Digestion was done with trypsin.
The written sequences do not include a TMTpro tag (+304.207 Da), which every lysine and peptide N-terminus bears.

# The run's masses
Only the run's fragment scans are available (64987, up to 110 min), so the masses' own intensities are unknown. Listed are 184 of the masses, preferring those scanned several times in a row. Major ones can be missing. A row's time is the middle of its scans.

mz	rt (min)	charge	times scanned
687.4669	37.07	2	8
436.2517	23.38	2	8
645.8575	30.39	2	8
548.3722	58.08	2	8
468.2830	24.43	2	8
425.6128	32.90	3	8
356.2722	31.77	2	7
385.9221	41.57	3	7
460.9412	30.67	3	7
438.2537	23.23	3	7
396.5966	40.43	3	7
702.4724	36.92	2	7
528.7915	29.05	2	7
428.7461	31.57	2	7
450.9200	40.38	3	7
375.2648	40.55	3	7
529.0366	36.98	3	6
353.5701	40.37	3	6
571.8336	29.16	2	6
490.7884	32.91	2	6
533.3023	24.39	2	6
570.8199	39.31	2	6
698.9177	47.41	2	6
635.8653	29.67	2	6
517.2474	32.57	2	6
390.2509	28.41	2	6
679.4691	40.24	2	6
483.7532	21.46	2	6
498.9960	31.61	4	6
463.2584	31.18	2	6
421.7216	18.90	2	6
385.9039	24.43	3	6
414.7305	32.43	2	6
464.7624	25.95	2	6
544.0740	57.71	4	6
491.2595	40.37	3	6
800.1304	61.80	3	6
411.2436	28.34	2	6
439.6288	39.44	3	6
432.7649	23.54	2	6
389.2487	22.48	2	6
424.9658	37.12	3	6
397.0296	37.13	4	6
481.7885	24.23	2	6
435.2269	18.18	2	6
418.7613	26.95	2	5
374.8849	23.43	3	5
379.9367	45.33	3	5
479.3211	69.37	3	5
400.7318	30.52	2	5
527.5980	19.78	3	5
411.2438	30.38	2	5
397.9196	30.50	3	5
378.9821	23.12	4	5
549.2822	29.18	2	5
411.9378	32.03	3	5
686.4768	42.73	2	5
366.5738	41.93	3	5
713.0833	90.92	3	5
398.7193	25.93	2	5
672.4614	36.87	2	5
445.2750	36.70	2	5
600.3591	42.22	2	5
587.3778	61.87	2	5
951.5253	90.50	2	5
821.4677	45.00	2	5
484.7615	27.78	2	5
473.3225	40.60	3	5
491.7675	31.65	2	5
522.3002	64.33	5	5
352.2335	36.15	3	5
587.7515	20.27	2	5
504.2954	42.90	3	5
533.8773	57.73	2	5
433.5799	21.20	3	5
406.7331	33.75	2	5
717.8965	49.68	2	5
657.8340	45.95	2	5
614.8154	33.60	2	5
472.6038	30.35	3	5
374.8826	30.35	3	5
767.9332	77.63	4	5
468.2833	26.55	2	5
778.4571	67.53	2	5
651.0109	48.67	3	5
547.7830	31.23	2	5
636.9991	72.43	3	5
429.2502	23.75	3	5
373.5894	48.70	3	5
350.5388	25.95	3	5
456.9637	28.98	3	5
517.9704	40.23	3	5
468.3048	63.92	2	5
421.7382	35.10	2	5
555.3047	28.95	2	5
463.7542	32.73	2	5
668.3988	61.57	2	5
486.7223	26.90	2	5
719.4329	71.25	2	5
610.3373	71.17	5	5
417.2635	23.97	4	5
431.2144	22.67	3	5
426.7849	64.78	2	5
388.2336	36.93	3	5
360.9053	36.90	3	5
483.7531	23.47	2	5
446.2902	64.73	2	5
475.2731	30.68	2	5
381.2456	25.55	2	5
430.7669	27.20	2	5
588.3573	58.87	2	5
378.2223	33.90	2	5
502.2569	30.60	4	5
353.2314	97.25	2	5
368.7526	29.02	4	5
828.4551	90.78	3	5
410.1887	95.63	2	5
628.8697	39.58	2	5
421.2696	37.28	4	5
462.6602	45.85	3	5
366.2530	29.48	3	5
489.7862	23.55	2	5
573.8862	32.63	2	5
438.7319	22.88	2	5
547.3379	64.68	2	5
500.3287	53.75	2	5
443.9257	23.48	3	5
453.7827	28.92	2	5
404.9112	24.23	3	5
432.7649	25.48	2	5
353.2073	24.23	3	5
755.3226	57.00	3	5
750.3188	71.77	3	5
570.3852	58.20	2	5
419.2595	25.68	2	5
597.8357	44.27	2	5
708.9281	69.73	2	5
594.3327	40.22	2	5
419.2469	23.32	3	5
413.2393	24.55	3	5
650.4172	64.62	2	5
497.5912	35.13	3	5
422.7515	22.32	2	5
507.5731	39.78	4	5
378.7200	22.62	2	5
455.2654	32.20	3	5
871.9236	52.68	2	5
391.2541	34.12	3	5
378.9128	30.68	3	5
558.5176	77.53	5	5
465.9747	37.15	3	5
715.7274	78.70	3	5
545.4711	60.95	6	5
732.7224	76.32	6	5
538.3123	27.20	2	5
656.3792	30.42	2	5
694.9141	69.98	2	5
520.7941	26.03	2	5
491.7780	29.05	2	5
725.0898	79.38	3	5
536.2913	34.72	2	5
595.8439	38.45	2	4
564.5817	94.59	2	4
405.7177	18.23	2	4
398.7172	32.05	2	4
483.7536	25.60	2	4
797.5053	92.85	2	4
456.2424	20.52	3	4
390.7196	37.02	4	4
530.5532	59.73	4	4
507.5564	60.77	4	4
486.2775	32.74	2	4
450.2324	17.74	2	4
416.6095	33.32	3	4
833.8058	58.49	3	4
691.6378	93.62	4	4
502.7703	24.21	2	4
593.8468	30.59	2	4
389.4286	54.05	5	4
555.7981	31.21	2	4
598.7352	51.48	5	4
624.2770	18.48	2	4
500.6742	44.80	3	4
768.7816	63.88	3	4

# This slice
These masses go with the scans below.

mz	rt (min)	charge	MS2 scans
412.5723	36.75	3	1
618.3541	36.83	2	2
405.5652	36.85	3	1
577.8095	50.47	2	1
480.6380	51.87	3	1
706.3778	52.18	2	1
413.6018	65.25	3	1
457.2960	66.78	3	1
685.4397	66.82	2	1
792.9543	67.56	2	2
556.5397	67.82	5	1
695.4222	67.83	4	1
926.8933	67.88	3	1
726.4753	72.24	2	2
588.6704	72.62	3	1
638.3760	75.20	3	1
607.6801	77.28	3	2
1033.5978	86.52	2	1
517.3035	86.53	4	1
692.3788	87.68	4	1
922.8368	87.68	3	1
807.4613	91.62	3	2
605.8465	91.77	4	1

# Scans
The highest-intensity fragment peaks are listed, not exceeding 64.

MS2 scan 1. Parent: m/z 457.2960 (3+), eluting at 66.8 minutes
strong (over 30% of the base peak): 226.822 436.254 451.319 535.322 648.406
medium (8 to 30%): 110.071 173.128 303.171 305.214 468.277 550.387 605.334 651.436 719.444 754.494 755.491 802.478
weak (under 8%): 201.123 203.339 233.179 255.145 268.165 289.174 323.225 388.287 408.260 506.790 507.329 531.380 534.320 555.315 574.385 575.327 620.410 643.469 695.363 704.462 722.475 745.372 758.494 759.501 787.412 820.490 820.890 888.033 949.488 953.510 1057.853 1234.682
Hits: {"MVIATVK": "99%"}
Peak identities: b2 = 535.322, y1 = 451.319, b1 = 436.254, b3 = 648.406, b4 = 719.444, y2 = 550.387, y3 = 651.436, b5-H2O = 802.478, int. TV-CO = 173.128, tag ion = 305.214, a2 = 507.329, y4 = 722.475, a1 = 408.260, y4-H2O = 704.462, a3 = 620.410, b5 = 820.490, int. TV = 201.123

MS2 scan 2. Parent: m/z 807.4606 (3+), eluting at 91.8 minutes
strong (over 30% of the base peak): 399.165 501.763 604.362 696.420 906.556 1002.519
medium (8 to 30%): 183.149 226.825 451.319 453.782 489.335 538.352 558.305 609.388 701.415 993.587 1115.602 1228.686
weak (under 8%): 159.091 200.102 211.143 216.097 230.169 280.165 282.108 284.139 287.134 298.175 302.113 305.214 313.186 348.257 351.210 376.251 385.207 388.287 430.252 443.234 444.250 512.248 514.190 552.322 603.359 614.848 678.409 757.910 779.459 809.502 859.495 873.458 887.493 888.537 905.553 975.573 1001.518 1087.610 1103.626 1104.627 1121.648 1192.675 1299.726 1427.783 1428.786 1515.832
Hits: {"ALDPWDLLAQSPISASK": "99%"}
Peak identities: b3 = 604.362, b6 = 1002.519, y6 = 906.556, int. DPW = 399.165, y4 = 696.420, y2 = 538.352, y3 = 609.388, b7 = 1115.602, y1 = 451.319, y7 = 993.587, b4 = 701.415, b2 = 489.335, y6^2+ = 453.782, b8 = 1228.686, int. PI-CO = 183.149, b9 = 1299.726, y5 = 809.502, imm(W) = 159.091, b5 = 887.493, b1 = 376.251, int. SPI = 298.175, int. DPWD = 514.190, y8 = 1121.648, y9 = 1192.675, int. AQS = 287.134, int. PI = 211.143, int. SPI-H2O = 280.165, int. QS = 216.097, int. LDPW = 512.248, tag ion = 305.214, y8-NH3 = 1104.627, int. AQ = 200.102, y4-H2O = 678.409, int. PW = 284.139, b10 13C = 1428.786, b10 = 1427.783, y8-H2O^2+ = 552.322, y7-H2O = 975.573, a7 = 1087.610, a5 = 859.495, int. SPIS = 385.207, int. WD = 302.113, int. LAQ = 313.186, a1 = 348.257

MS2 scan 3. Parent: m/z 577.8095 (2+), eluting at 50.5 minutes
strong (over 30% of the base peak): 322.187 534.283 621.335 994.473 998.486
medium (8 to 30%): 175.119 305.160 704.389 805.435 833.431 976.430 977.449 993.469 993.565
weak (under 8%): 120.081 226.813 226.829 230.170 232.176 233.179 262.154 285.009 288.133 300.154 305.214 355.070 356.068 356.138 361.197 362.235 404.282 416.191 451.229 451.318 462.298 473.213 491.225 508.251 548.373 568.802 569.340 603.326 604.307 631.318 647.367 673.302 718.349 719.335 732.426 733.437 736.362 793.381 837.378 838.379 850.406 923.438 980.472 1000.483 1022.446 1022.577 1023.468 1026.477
Hits: {"GGDLGEFR": "99%"}
Peak identities: y5 = 621.335, y2 = 322.187, b3 = 534.283, b6 = 833.431, y1 = 175.119, b5 = 704.389, y2-NH3 = 305.160, a6 = 805.435, imm(F) = 120.081, b4 = 647.367, y5-NH3 = 604.307, tag ion = 305.214, y7 = 793.381, y4 = 508.251, int. LGE = 300.154, y4-NH3 = 491.225, b1 = 362.235, y6-H2O = 718.349, p-H2O^2+ = 568.802, y6-NH3 = 719.335, y6 = 736.362, y5-H2O = 603.326, y3 = 451.229

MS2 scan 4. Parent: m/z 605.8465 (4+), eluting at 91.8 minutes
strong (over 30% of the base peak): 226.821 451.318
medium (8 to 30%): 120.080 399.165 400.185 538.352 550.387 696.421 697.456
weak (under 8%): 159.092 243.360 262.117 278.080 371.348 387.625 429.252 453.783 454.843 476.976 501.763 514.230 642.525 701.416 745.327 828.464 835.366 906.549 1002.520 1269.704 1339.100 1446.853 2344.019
Same neutral mass as scan 2, in a different charge state and at about the same time. The peaks in common include that scan's b4, b6, y1, y2, y4, y6 and y6^2+.
Hits: {"ALDPWDLLAQSPISASK": "90%"}
Peak identities: y1 = 451.318, y2 = 538.352, int. DPW = 399.165, y4 = 696.421, b6 = 1002.520, imm(W) = 159.092, b4 = 701.416, y6 = 906.549, y6^2+ = 453.783

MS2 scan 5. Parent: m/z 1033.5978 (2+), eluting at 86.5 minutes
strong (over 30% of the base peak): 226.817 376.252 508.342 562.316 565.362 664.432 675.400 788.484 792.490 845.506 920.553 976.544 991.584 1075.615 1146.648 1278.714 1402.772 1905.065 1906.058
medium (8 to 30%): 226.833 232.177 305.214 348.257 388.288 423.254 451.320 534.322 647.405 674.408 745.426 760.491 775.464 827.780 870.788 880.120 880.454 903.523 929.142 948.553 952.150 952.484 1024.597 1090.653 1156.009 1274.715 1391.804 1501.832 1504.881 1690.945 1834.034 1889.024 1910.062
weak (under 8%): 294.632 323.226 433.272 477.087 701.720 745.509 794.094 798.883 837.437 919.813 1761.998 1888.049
Hits: {"AGELIGMVAQQVGGK": "99%"}
Peak identities: b5 = 788.484, b4 = 675.400, y3 = 565.362, y4 = 664.432, b3 = 562.316, y10 = 1278.714, b8 = 1075.615, b7 = 976.544, y7 = 991.584, b6 = 845.506, b1 = 376.252, y5 = 792.490, y2 = 508.342, b9 = 1146.648, b11 = 1402.772, y6 = 920.553, b10 = 1274.715, y1 = 451.320, y8 = 1090.653, tag ion = 305.214, b12 = 1501.832, y11 = 1391.804, y5-NH3 = 775.464, y14 = 1690.945, a5 = 760.491, p-H2O^2+ = 1024.597, y4-NH3 = 647.405, a3 = 534.322, y6-NH3 = 903.523, a7 = 948.553, y12 = 1504.881, a1 = 348.257, b2 = 433.272

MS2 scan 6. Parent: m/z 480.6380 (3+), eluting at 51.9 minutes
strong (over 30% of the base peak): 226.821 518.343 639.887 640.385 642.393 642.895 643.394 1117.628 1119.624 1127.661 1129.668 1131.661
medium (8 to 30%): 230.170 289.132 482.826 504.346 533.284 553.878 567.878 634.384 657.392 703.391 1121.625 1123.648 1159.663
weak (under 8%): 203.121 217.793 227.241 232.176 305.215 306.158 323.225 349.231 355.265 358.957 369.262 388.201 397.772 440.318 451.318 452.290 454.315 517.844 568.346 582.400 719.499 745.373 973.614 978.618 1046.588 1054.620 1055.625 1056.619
Hits: {"KGLGAVMR": "90%"}
Peak identities: b5^2+ = 518.343, b6^2+ = 567.878, y7 = 703.391, b4^2+ = 482.826, y2-NH3 = 289.132, y5 = 533.284, tag ion = 305.215, b3^2+ = 454.315, b2^2+ = 397.772, b1^2+ = 369.262, y2 = 306.158, y3-NH3 = 388.201

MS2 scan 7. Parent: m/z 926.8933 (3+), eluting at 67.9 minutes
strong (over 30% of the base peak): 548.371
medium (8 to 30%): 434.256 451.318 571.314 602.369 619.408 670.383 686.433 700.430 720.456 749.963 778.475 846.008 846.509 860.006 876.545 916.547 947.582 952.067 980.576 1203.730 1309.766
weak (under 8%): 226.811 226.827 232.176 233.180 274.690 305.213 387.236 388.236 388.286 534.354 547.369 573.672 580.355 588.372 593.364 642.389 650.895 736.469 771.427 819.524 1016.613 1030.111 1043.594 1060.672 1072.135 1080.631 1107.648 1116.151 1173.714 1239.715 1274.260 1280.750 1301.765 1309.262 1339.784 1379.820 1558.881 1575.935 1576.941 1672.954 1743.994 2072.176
Hits: {"EHVTKPVVGYIAGVTAPK": "99%"}
Peak identities: y2 = 548.371, b10^2+ = 860.006, b5^2+ = 602.369, y4 = 720.456, b8^2+ = 749.963, b7^2+ = 700.430, y3 = 619.408, b9^2+ = 778.475, y6 = 876.545, b11^2+ = 916.547, b13^2+ = 980.576, b12^2+ = 952.067, y7 = 947.582, b2 = 571.314, b1 = 434.256, b3 = 670.383, y1 = 451.318, b5 = 1203.730, b4 = 771.427, b14^2+ = 1030.111, tag ion = 305.213, y10 = 1280.750, y5 = 819.524, y13 13C = 1576.941, a3 = 642.389, y8 = 1060.672, b15^2+ = 1080.631, y13 = 1575.935, b6^2+ = 650.895, b5-H2O^2+ = 593.364, b16-NH3^2+ = 1107.648, int. TK = 534.354, b16^2+ = 1116.151, y11 = 1379.820, y2^2+ = 274.690

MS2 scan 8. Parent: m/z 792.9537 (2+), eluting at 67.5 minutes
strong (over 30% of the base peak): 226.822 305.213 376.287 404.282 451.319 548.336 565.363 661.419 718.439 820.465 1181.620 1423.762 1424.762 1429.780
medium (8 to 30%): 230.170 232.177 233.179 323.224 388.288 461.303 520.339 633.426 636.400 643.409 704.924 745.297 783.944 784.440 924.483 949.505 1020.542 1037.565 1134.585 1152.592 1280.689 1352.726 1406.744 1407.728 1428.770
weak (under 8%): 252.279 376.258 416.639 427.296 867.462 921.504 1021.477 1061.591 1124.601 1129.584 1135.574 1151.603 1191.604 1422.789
Hits: no confident match

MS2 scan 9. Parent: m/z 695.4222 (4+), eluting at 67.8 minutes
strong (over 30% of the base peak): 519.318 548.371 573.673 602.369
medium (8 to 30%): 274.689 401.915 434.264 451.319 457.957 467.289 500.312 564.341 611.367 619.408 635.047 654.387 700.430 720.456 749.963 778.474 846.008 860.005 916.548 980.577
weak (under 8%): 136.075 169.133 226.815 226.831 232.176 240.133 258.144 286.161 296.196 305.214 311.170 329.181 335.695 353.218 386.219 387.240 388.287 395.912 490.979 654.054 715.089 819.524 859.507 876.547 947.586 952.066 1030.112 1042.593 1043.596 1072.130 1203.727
Same neutral mass as scan 7, in a different charge state and at about the same time. The peaks in common include that scan's y1, y2, y2^2+, y3, y4, y5, y6 and y7.
Hits: {"EHVTKPVVGYIAGVTAPK": "99%"}
Peak identities: y2 = 548.371, b5^2+ = 602.369, b9^3+ = 519.318, b10^3+ = 573.673, b10^2+ = 860.005, y2^2+ = 274.689, b5^3+ = 401.915, y1 = 451.319, b9^2+ = 778.474, b8^3+ = 500.312, b7^3+ = 467.289, y4 = 720.456, b11^3+ = 611.367, y3 = 619.408, b8^2+ = 749.963, b7^2+ = 700.430, b12^3+ = 635.047, b11^2+ = 916.548, b13^2+ = 980.577, b13^3+ 13C = 654.387, b13^3+ = 654.054, b12^2+ = 952.066, y6 = 876.547, tag ion = 305.214, b4^2+ = 386.219, b2^2+ = 286.161, imm(Y) = 136.075, b3^2+ = 335.695, int. GVT-H2O = 240.133, y7 = 947.586, int. PVVG = 353.218, int. PVV = 296.196, b5 = 1203.727, int. AGVT = 329.181, b15-NH3^2+ = 1072.130, y5 = 819.524, int. GVT = 258.144, b14^2+ = 1030.112

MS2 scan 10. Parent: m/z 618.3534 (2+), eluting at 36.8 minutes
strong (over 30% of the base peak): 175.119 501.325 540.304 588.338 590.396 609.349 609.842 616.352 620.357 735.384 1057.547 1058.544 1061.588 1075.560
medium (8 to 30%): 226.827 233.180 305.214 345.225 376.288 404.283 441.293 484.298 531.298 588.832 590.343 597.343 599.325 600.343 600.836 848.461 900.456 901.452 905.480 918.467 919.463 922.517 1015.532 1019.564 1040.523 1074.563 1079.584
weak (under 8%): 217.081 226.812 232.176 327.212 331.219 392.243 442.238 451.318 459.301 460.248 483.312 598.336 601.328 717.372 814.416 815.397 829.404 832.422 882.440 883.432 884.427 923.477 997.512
Hits: {"VTDDIGRR": "99%"}
Peak identities: p-NH3^2+ = 609.842, p-H2O^2+ = 609.349, y1 = 175.119, b4 = 735.384, y4 = 501.325, y5 = 616.352, b3 = 620.357, b7 = 1061.588, b1 = 404.283, b7^2+ = 531.298, y5-NH3 = 599.325, y4-NH3 = 484.298, tag ion = 305.214, b6 = 905.480, a1 = 376.288, b5 = 848.461, y5-H2O = 598.336, int. IGR = 327.212, y4-H2O = 483.312, int. DIGR = 442.238, y7 = 832.422, b4-H2O = 717.372, int. TD = 217.081, y7-NH3 = 815.397, y2 = 331.219, y7-H2O = 814.416

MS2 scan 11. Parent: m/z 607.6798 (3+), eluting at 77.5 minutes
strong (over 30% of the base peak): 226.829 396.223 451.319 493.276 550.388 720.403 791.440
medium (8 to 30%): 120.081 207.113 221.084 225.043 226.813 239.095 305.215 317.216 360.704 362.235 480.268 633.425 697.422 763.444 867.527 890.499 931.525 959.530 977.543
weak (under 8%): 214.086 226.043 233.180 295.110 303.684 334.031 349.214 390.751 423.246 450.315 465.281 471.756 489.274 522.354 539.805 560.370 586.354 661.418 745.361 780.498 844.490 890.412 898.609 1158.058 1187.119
Hits: {"GMINAVSFM[+15.9949]VK": "99%"}
Peak identities: y1 = 451.319, b4 = 720.403, y2 = 550.388, b5 = 791.440, b2 = 493.276, y5-CH4SO = 867.527, y3-CH4SO = 633.425, imm(F) = 120.081, b7-H2O = 959.530, y3 = 697.422, b6 = 890.499, y5 = 931.525, b1 = 362.235, a5 = 763.444, b7 = 977.543, y3-CH4SO^2+ = 317.216, tag ion = 305.215, y4 = 844.490, y4-CH4SO = 780.498, y3^2+ = 349.214, int. FM[+15.9949] = 295.110, a2 = 465.281

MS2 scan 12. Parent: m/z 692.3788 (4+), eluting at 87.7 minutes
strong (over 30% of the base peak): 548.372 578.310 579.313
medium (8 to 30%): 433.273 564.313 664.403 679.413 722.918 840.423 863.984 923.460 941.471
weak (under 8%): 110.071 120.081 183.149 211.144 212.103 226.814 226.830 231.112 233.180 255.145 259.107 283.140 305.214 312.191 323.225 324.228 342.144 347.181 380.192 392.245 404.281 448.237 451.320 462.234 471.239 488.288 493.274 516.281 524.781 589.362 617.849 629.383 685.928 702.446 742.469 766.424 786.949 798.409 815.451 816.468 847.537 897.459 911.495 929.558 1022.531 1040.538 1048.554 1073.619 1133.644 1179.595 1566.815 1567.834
Hits: {"QMEFTVPGGAPITGFLHMPK": "99%"}
Peak identities: y2 = 548.372, b5-H2O = 923.460, y14^2+ = 863.984, b1 = 433.273, b2 = 564.313, b5 = 941.471, y10^2+ = 722.918, y3 = 679.413, b4 = 840.423, int. PGGA = 283.140, imm(F) = 120.081, y4 = 816.468, int. PGG = 212.103, y1 = 451.320, y13^2+ = 815.451, tag ion = 305.214, b6 = 1040.538, imm(H) = 110.071, y8^2+ = 617.849, b6-H2O = 1022.531, y5 = 929.558, y12^2+ = 786.949, y7 = 1133.644, int. PGGAP = 380.192, int. PGGAPI = 493.274, int. PITGF = 516.281, int. PIT = 312.191

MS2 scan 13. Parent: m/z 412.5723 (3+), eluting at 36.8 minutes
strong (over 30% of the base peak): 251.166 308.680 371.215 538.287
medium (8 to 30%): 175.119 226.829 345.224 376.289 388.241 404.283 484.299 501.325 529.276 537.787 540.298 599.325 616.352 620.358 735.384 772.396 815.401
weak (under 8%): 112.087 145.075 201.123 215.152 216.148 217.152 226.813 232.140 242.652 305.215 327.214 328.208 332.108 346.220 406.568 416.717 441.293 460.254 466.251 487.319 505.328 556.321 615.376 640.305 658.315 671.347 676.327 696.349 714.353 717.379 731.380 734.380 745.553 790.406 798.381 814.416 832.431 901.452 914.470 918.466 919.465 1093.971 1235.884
The same neutral mass as scan 10, in a different charge state and at about the same time. The peaks in common include that scan's b1, b3, b4, y1, y4, y5 and y7.
Hits: {"VTDDIGRR": "99%"}
Peak identities: y4^2+ = 251.166, y3-NH3 = 371.215, y5^2+ = 308.680, b4 = 735.384, y1 = 175.119, y7-NH3 = 815.401, b1 = 404.283, b3 = 620.358, y4-NH3 = 484.299, y5-NH3 = 599.325, y3 = 388.241, y4 = 501.325, y5 = 616.352, a1 = 376.289, tag ion = 305.215, y6-NH3 = 714.353, imm(R-NH3) = 112.087, y7 = 832.431, y7^2+ = 416.717, y4-NH3^2+ = 242.652, b2 = 505.328, b2-H2O = 487.319, y7-H2O = 814.416, int. IGR = 327.214, int. TDD = 332.108, p-H2O^3+ = 406.568, y6 = 731.380, b4-H2O = 717.379

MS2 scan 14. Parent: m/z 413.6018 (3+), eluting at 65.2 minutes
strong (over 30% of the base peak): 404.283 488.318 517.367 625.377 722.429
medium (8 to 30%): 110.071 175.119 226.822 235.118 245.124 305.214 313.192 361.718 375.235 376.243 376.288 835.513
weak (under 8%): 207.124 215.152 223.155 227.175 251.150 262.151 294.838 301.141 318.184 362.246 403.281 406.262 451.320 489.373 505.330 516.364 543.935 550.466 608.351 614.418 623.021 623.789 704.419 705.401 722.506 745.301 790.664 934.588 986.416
Hits: {"VLPHLLSR": "99%"}
Peak identities: b2 = 517.367, b1 = 404.283, y4 = 488.318, y6 = 722.429, y5 = 625.377, y3 = 375.235, y5^2+ = 313.192, a1 = 376.288, y7 = 835.513, int. PH = 235.118, b4^2+ = 376.243, tag ion = 305.214, y2-NH3 = 245.124, y6^2+ = 361.718, imm(H) = 110.071, y1 = 175.119, y2 = 262.151, int. HL = 251.150, int. HL-CO = 223.155, int. PH-CO = 207.124, a2 = 489.373, b3 = 614.418, y5-NH3 = 608.351, y6-H2O = 704.419, y6-NH3 = 705.401, int. LL = 227.175

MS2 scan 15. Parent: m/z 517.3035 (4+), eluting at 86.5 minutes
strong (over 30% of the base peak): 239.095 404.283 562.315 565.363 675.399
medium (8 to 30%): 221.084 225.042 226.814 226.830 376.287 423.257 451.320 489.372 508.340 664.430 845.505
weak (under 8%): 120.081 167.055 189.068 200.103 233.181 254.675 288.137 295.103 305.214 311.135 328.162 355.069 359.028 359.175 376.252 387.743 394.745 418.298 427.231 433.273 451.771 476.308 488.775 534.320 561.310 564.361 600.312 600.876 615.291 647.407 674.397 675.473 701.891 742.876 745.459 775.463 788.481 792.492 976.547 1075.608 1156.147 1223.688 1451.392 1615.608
Same neutral mass as scan 5, in a different charge state and at about the same time. Shared peaks include scan 5's b6, b7, b8, y1, y2, y3, y4 and y5.
Hits: {"AGELIGMVAQQVGGK": "99%"}
Peak identities: y3 = 565.363, b3 = 562.315, b4 = 675.399, b6 = 845.505, y2 = 508.340, y4 = 664.430, y1 = 451.320, int. AQQ = 328.162, y4-NH3 = 647.407, a3 = 534.320, tag ion = 305.214, b7 = 976.547, b1 = 376.252, b5 = 788.481, b2 = 433.273, int. GMV = 288.137, int. GMVA = 359.175, y5 = 792.492, int. GM = 189.068, int. AQ = 200.103, int. VAQQ = 427.231, y2^2+ = 254.675, y5-NH3 = 775.463, b8 = 1075.608

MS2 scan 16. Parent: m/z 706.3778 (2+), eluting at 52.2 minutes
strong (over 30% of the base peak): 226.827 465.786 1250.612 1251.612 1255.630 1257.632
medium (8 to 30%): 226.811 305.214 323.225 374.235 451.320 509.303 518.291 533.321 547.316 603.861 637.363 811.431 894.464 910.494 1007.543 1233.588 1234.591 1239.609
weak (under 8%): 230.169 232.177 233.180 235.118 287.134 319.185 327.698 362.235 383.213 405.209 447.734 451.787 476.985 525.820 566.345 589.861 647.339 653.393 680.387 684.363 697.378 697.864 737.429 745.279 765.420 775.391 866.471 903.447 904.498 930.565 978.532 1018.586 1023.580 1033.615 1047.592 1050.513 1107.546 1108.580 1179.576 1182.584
Hits: {"GFQQELTER": "99%"}
Peak identities: b5 = 894.464, y4 = 518.291, b3 = 637.363, b2 = 509.303, b6 = 1007.543, tag ion = 305.214, b4 = 765.420, p-NH3^2+ = 697.864, y3 = 405.209, p-H2O^2+ = 697.378, a5 = 866.471, y6 = 775.391, y8 = 1050.513, y2-NH3 = 287.134, y7 = 903.447, b1 = 362.235, y5 = 647.339, a4 = 737.429, b7 = 1108.580

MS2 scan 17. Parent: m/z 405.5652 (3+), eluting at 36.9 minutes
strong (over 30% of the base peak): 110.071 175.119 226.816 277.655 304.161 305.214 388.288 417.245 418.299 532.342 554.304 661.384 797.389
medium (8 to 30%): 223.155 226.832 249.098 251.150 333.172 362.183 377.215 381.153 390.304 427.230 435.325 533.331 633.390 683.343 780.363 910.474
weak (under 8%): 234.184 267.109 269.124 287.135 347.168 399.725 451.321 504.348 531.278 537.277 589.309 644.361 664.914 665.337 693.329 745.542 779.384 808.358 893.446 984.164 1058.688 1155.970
Hits: {"LNEHIER": "99%"}
Peak identities: y3 = 417.245, tag ion = 305.214, imm(H) = 110.071, y4 = 554.304, b2 = 532.342, b1 = 418.299, y6 = 797.389, y2 = 304.161, b3 = 661.384, y1 = 175.119, y4^2+ = 277.655, y5 = 683.343, a1 = 390.304, a3 = 633.390, int. HI-CO = 223.155, int. EH-H2O = 249.098, y5-H2O^2+ = 333.172, int. HI = 251.150, int. NEH = 381.153, y6-NH3 = 780.363, b4^2+ = 399.725, y2-NH3 = 287.135, y5-H2O = 665.337, a2 = 504.348, int. EH = 267.109, y4-NH3 = 537.277, y6-H2O = 779.384, b3-NH3 = 644.361

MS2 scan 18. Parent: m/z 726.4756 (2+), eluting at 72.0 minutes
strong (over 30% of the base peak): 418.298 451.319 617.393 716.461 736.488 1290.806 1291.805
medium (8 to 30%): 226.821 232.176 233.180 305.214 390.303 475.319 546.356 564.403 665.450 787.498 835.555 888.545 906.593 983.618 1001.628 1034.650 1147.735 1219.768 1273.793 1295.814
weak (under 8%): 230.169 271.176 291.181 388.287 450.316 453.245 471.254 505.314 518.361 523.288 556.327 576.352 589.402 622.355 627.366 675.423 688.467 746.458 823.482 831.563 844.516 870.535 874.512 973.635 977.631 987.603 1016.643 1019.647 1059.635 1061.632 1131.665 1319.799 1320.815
Hits: {"LGAAVATLK": "99%"}
Peak identities: b5 = 716.461, b1 = 418.298, b4 = 617.393, y1 = 451.319, y4 = 736.488, b6 = 787.498, y3 = 665.450, b3 = 546.356, y8 = 1034.650, b7 = 888.545, y2 = 564.403, y5 = 835.555, y6 = 906.593, b2 = 475.319, tag ion = 305.214, a1 = 390.303, b8-H2O = 983.618, b8 = 1001.628, a3 = 518.361, b7-H2O = 870.535, a5 = 688.467, y7 = 977.631, a4 = 589.402, a8 = 973.635, y8-H2O = 1016.643

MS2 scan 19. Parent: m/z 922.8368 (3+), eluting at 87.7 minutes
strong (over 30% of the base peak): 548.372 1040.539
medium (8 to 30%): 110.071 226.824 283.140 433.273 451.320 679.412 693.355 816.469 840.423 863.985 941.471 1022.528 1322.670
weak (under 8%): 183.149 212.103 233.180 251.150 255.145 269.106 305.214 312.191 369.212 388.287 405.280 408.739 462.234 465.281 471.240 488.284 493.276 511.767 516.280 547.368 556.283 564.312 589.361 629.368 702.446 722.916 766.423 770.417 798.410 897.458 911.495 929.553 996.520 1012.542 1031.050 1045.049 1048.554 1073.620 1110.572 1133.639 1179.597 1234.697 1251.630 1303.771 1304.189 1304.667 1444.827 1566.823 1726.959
The same neutral mass as scan 12, in a different charge state and at about the same time. Recurring here: scan 12's y1, y2, y3, y4, y5, y7, y10^2+ and y14^2+.
Hits: {"QMEFTVPGGAPITGFLHMPK": "99%"}
Peak identities: y2 = 548.372, b6 = 1040.539, b5 = 941.471, y3 = 679.412, b6-H2O = 1022.528, b3 = 693.355, y4 = 816.469, b4 = 840.423, b1 = 433.273, b10 = 1322.670, y1 = 451.320, y14^2+ = 863.985, int. PGGA = 283.140, imm(H) = 110.071, y10^2+ = 722.916, b2 = 564.312, y14 = 1726.959, a6 = 1012.542, y5 = 929.553, int. HM = 269.106, y4^2+ = 408.739, int. PGG = 212.103, int. PGGAPI = 493.276, y10 = 1444.827, y5^2+ = 465.281, tag ion = 305.214, int. PIT = 312.191, y7 = 1133.639, int. PITG = 369.212, int. PITGF = 516.280, b9 = 1251.630, y8 = 1234.697, int. PITGFL = 629.368, b10-H2O = 1304.667, a1 = 405.280, int. LH = 251.150

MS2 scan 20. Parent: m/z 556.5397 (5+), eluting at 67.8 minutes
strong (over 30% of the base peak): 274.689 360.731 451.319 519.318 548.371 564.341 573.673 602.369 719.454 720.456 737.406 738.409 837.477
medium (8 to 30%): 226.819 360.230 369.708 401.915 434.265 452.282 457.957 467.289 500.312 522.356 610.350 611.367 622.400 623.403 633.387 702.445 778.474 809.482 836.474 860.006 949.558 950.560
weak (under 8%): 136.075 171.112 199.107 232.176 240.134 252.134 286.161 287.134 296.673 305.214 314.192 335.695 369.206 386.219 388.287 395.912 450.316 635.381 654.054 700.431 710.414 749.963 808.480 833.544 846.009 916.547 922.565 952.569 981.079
The same neutral mass as scan 9, in a different charge state and at about the same time. The peaks in common include scan 9's b10^3+, b11^2+, b11^3+, b13^3+, y1, y2, y2^2+ and y4.
Hits: {"EHVTKPVVGYIAGVTAPK": "99%"}
Peak identities: y4 = 720.456, y2 = 548.371, b9^3+ = 519.318, b5^2+ = 602.369, y1 = 451.319, b10^3+ = 573.673, y2^2+ = 274.689, y4^2+ = 360.731, b5^3+ = 401.915, b7^3+ = 467.289, b8^3+ = 500.312, b10^2+ = 860.006, b11^3+ = 611.367, b9^2+ = 778.474, y4-H2O = 702.445, imm(Y) = 136.075, b7^2+ = 700.431, tag ion = 305.214, b13^3+ = 654.054, b4^2+ = 386.219, b8^2+ = 749.963, b3^2+ = 335.695, b2^2+ = 286.161, b11^2+ = 916.547
Likely co-fragmented peptide: FTGQVLPTAK/3 at m/z 557.34, with y2 = 522.356, b3 = 610.350, y3 = 623.403, b4 = 738.409, y5 = 833.544, b5 = 837.477, b6 = 950.560

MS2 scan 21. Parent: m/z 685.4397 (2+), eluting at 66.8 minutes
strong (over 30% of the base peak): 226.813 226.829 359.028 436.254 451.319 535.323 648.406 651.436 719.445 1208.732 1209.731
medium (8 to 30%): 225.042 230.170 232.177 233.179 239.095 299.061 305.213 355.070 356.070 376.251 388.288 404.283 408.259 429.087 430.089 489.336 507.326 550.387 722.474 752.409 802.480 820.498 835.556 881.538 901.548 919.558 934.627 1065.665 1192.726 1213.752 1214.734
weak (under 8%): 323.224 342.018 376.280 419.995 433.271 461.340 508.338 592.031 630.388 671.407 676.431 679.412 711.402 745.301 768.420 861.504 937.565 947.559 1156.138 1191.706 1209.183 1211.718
Same neutral mass as scan 1, in a different charge state and at about the same time. The peaks in common include scan 1's b2, b3, b4, b5, y1, y2, y3 and y4.
Hits: {"MVIATVK": "99%"}
Peak identities: y1 = 451.319, b1 = 436.254, b2 = 535.323, b3 = 648.406, y3 = 651.436, b4 = 719.445, y4 = 722.474, b5 = 820.498, tag ion = 305.213, y5 = 835.556, y2 = 550.387, b6-H2O = 901.548, y6 = 934.627, b6 = 919.558, a1 = 408.259, a2 = 507.326, b5-H2O = 802.480, p-H2O^2+ = 676.431

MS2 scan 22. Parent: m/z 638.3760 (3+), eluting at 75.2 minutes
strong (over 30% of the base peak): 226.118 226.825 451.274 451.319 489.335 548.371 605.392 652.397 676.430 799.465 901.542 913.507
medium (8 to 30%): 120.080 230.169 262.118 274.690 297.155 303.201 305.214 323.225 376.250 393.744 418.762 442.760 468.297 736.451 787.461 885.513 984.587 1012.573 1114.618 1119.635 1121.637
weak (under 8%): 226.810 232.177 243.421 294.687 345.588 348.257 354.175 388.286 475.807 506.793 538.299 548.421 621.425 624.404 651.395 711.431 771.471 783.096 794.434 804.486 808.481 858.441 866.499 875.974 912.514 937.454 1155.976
Hits: {"ALYFNVPQAGPK": "99%"}
Peak identities: b3 = 652.397, b5 = 913.507, y3 = 605.392, y4 = 676.430, y2 = 548.371, y1 = 451.319, b2 = 489.335, b4 = 799.465, int. PQ = 226.118, y6 = 901.542, y6^2+ = 451.274, b1 = 376.250, imm(F) = 120.080, int. PQA = 297.155, b6 = 1012.573, y2^2+ = 274.690, tag ion = 305.214, a5 = 885.513, y5-NH3 = 787.461, int. FN = 262.118, y6-NH3^2+ = 442.760, a6 = 984.587, y3^2+ = 303.201, int. PQAG = 354.175, a4 = 771.471, a3 = 624.404, y3-NH3^2+ = 294.687, y5 = 804.486, a1 = 348.257

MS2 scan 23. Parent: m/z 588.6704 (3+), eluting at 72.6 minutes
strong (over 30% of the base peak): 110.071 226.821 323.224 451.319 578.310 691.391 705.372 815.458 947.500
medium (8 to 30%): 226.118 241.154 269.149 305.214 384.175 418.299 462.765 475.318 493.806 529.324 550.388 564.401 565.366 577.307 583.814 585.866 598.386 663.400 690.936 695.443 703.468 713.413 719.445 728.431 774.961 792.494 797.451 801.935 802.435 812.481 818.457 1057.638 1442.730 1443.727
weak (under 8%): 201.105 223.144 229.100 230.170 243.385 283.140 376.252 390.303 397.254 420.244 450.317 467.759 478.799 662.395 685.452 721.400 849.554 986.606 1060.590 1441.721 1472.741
Hits: {"LFYSHVN[+0.9840]FK": "99%"}
Peak identities: y1 = 451.319, b4 = 815.458, imm(H) = 110.071, y3 = 713.413, b1 = 418.299, y2 = 598.386, b3 = 728.431, b2 = 565.366, tag ion = 305.214, b4-H2O = 797.451, y4 = 812.481, b7^2+ = 583.814, b5-H2O^2+ = 467.759, a1 = 390.303

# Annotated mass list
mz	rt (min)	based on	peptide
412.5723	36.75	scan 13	VTDDIGRR
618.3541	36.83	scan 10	VTDDIGRR
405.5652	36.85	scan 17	LNEHIER
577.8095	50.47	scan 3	GGDLGEFR
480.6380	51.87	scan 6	KGLGAVMR
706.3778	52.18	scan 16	GFQQELTER
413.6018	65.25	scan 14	VLPHLLSR
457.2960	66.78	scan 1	MVIATVK
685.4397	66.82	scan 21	MVIATVK
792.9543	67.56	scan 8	unlabelled
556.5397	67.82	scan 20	EHVTKPVVGYIAGVTAPK
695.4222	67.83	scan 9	EHVTKPVVGYIAGVTAPK
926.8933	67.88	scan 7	EHVTKPVVGYIAGVTAPK
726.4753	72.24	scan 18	LGAAVATLK
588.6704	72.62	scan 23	LFYSHVN[+0.9840]FK
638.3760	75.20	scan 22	ALYFNVPQAGPK
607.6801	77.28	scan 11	GMINAVSFM[+15.9949]VK
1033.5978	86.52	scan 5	AGELIGMVAQQVGGK
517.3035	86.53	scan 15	AGELIGMVAQQVGGK
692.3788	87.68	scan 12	QMEFTVPGGAPITGFLHMPK
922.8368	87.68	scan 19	QMEFTVPGGAPITGFLHMPK
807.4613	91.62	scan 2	ALDPWDLLAQSPISASK
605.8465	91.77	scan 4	ALDPWDLLAQSPISASK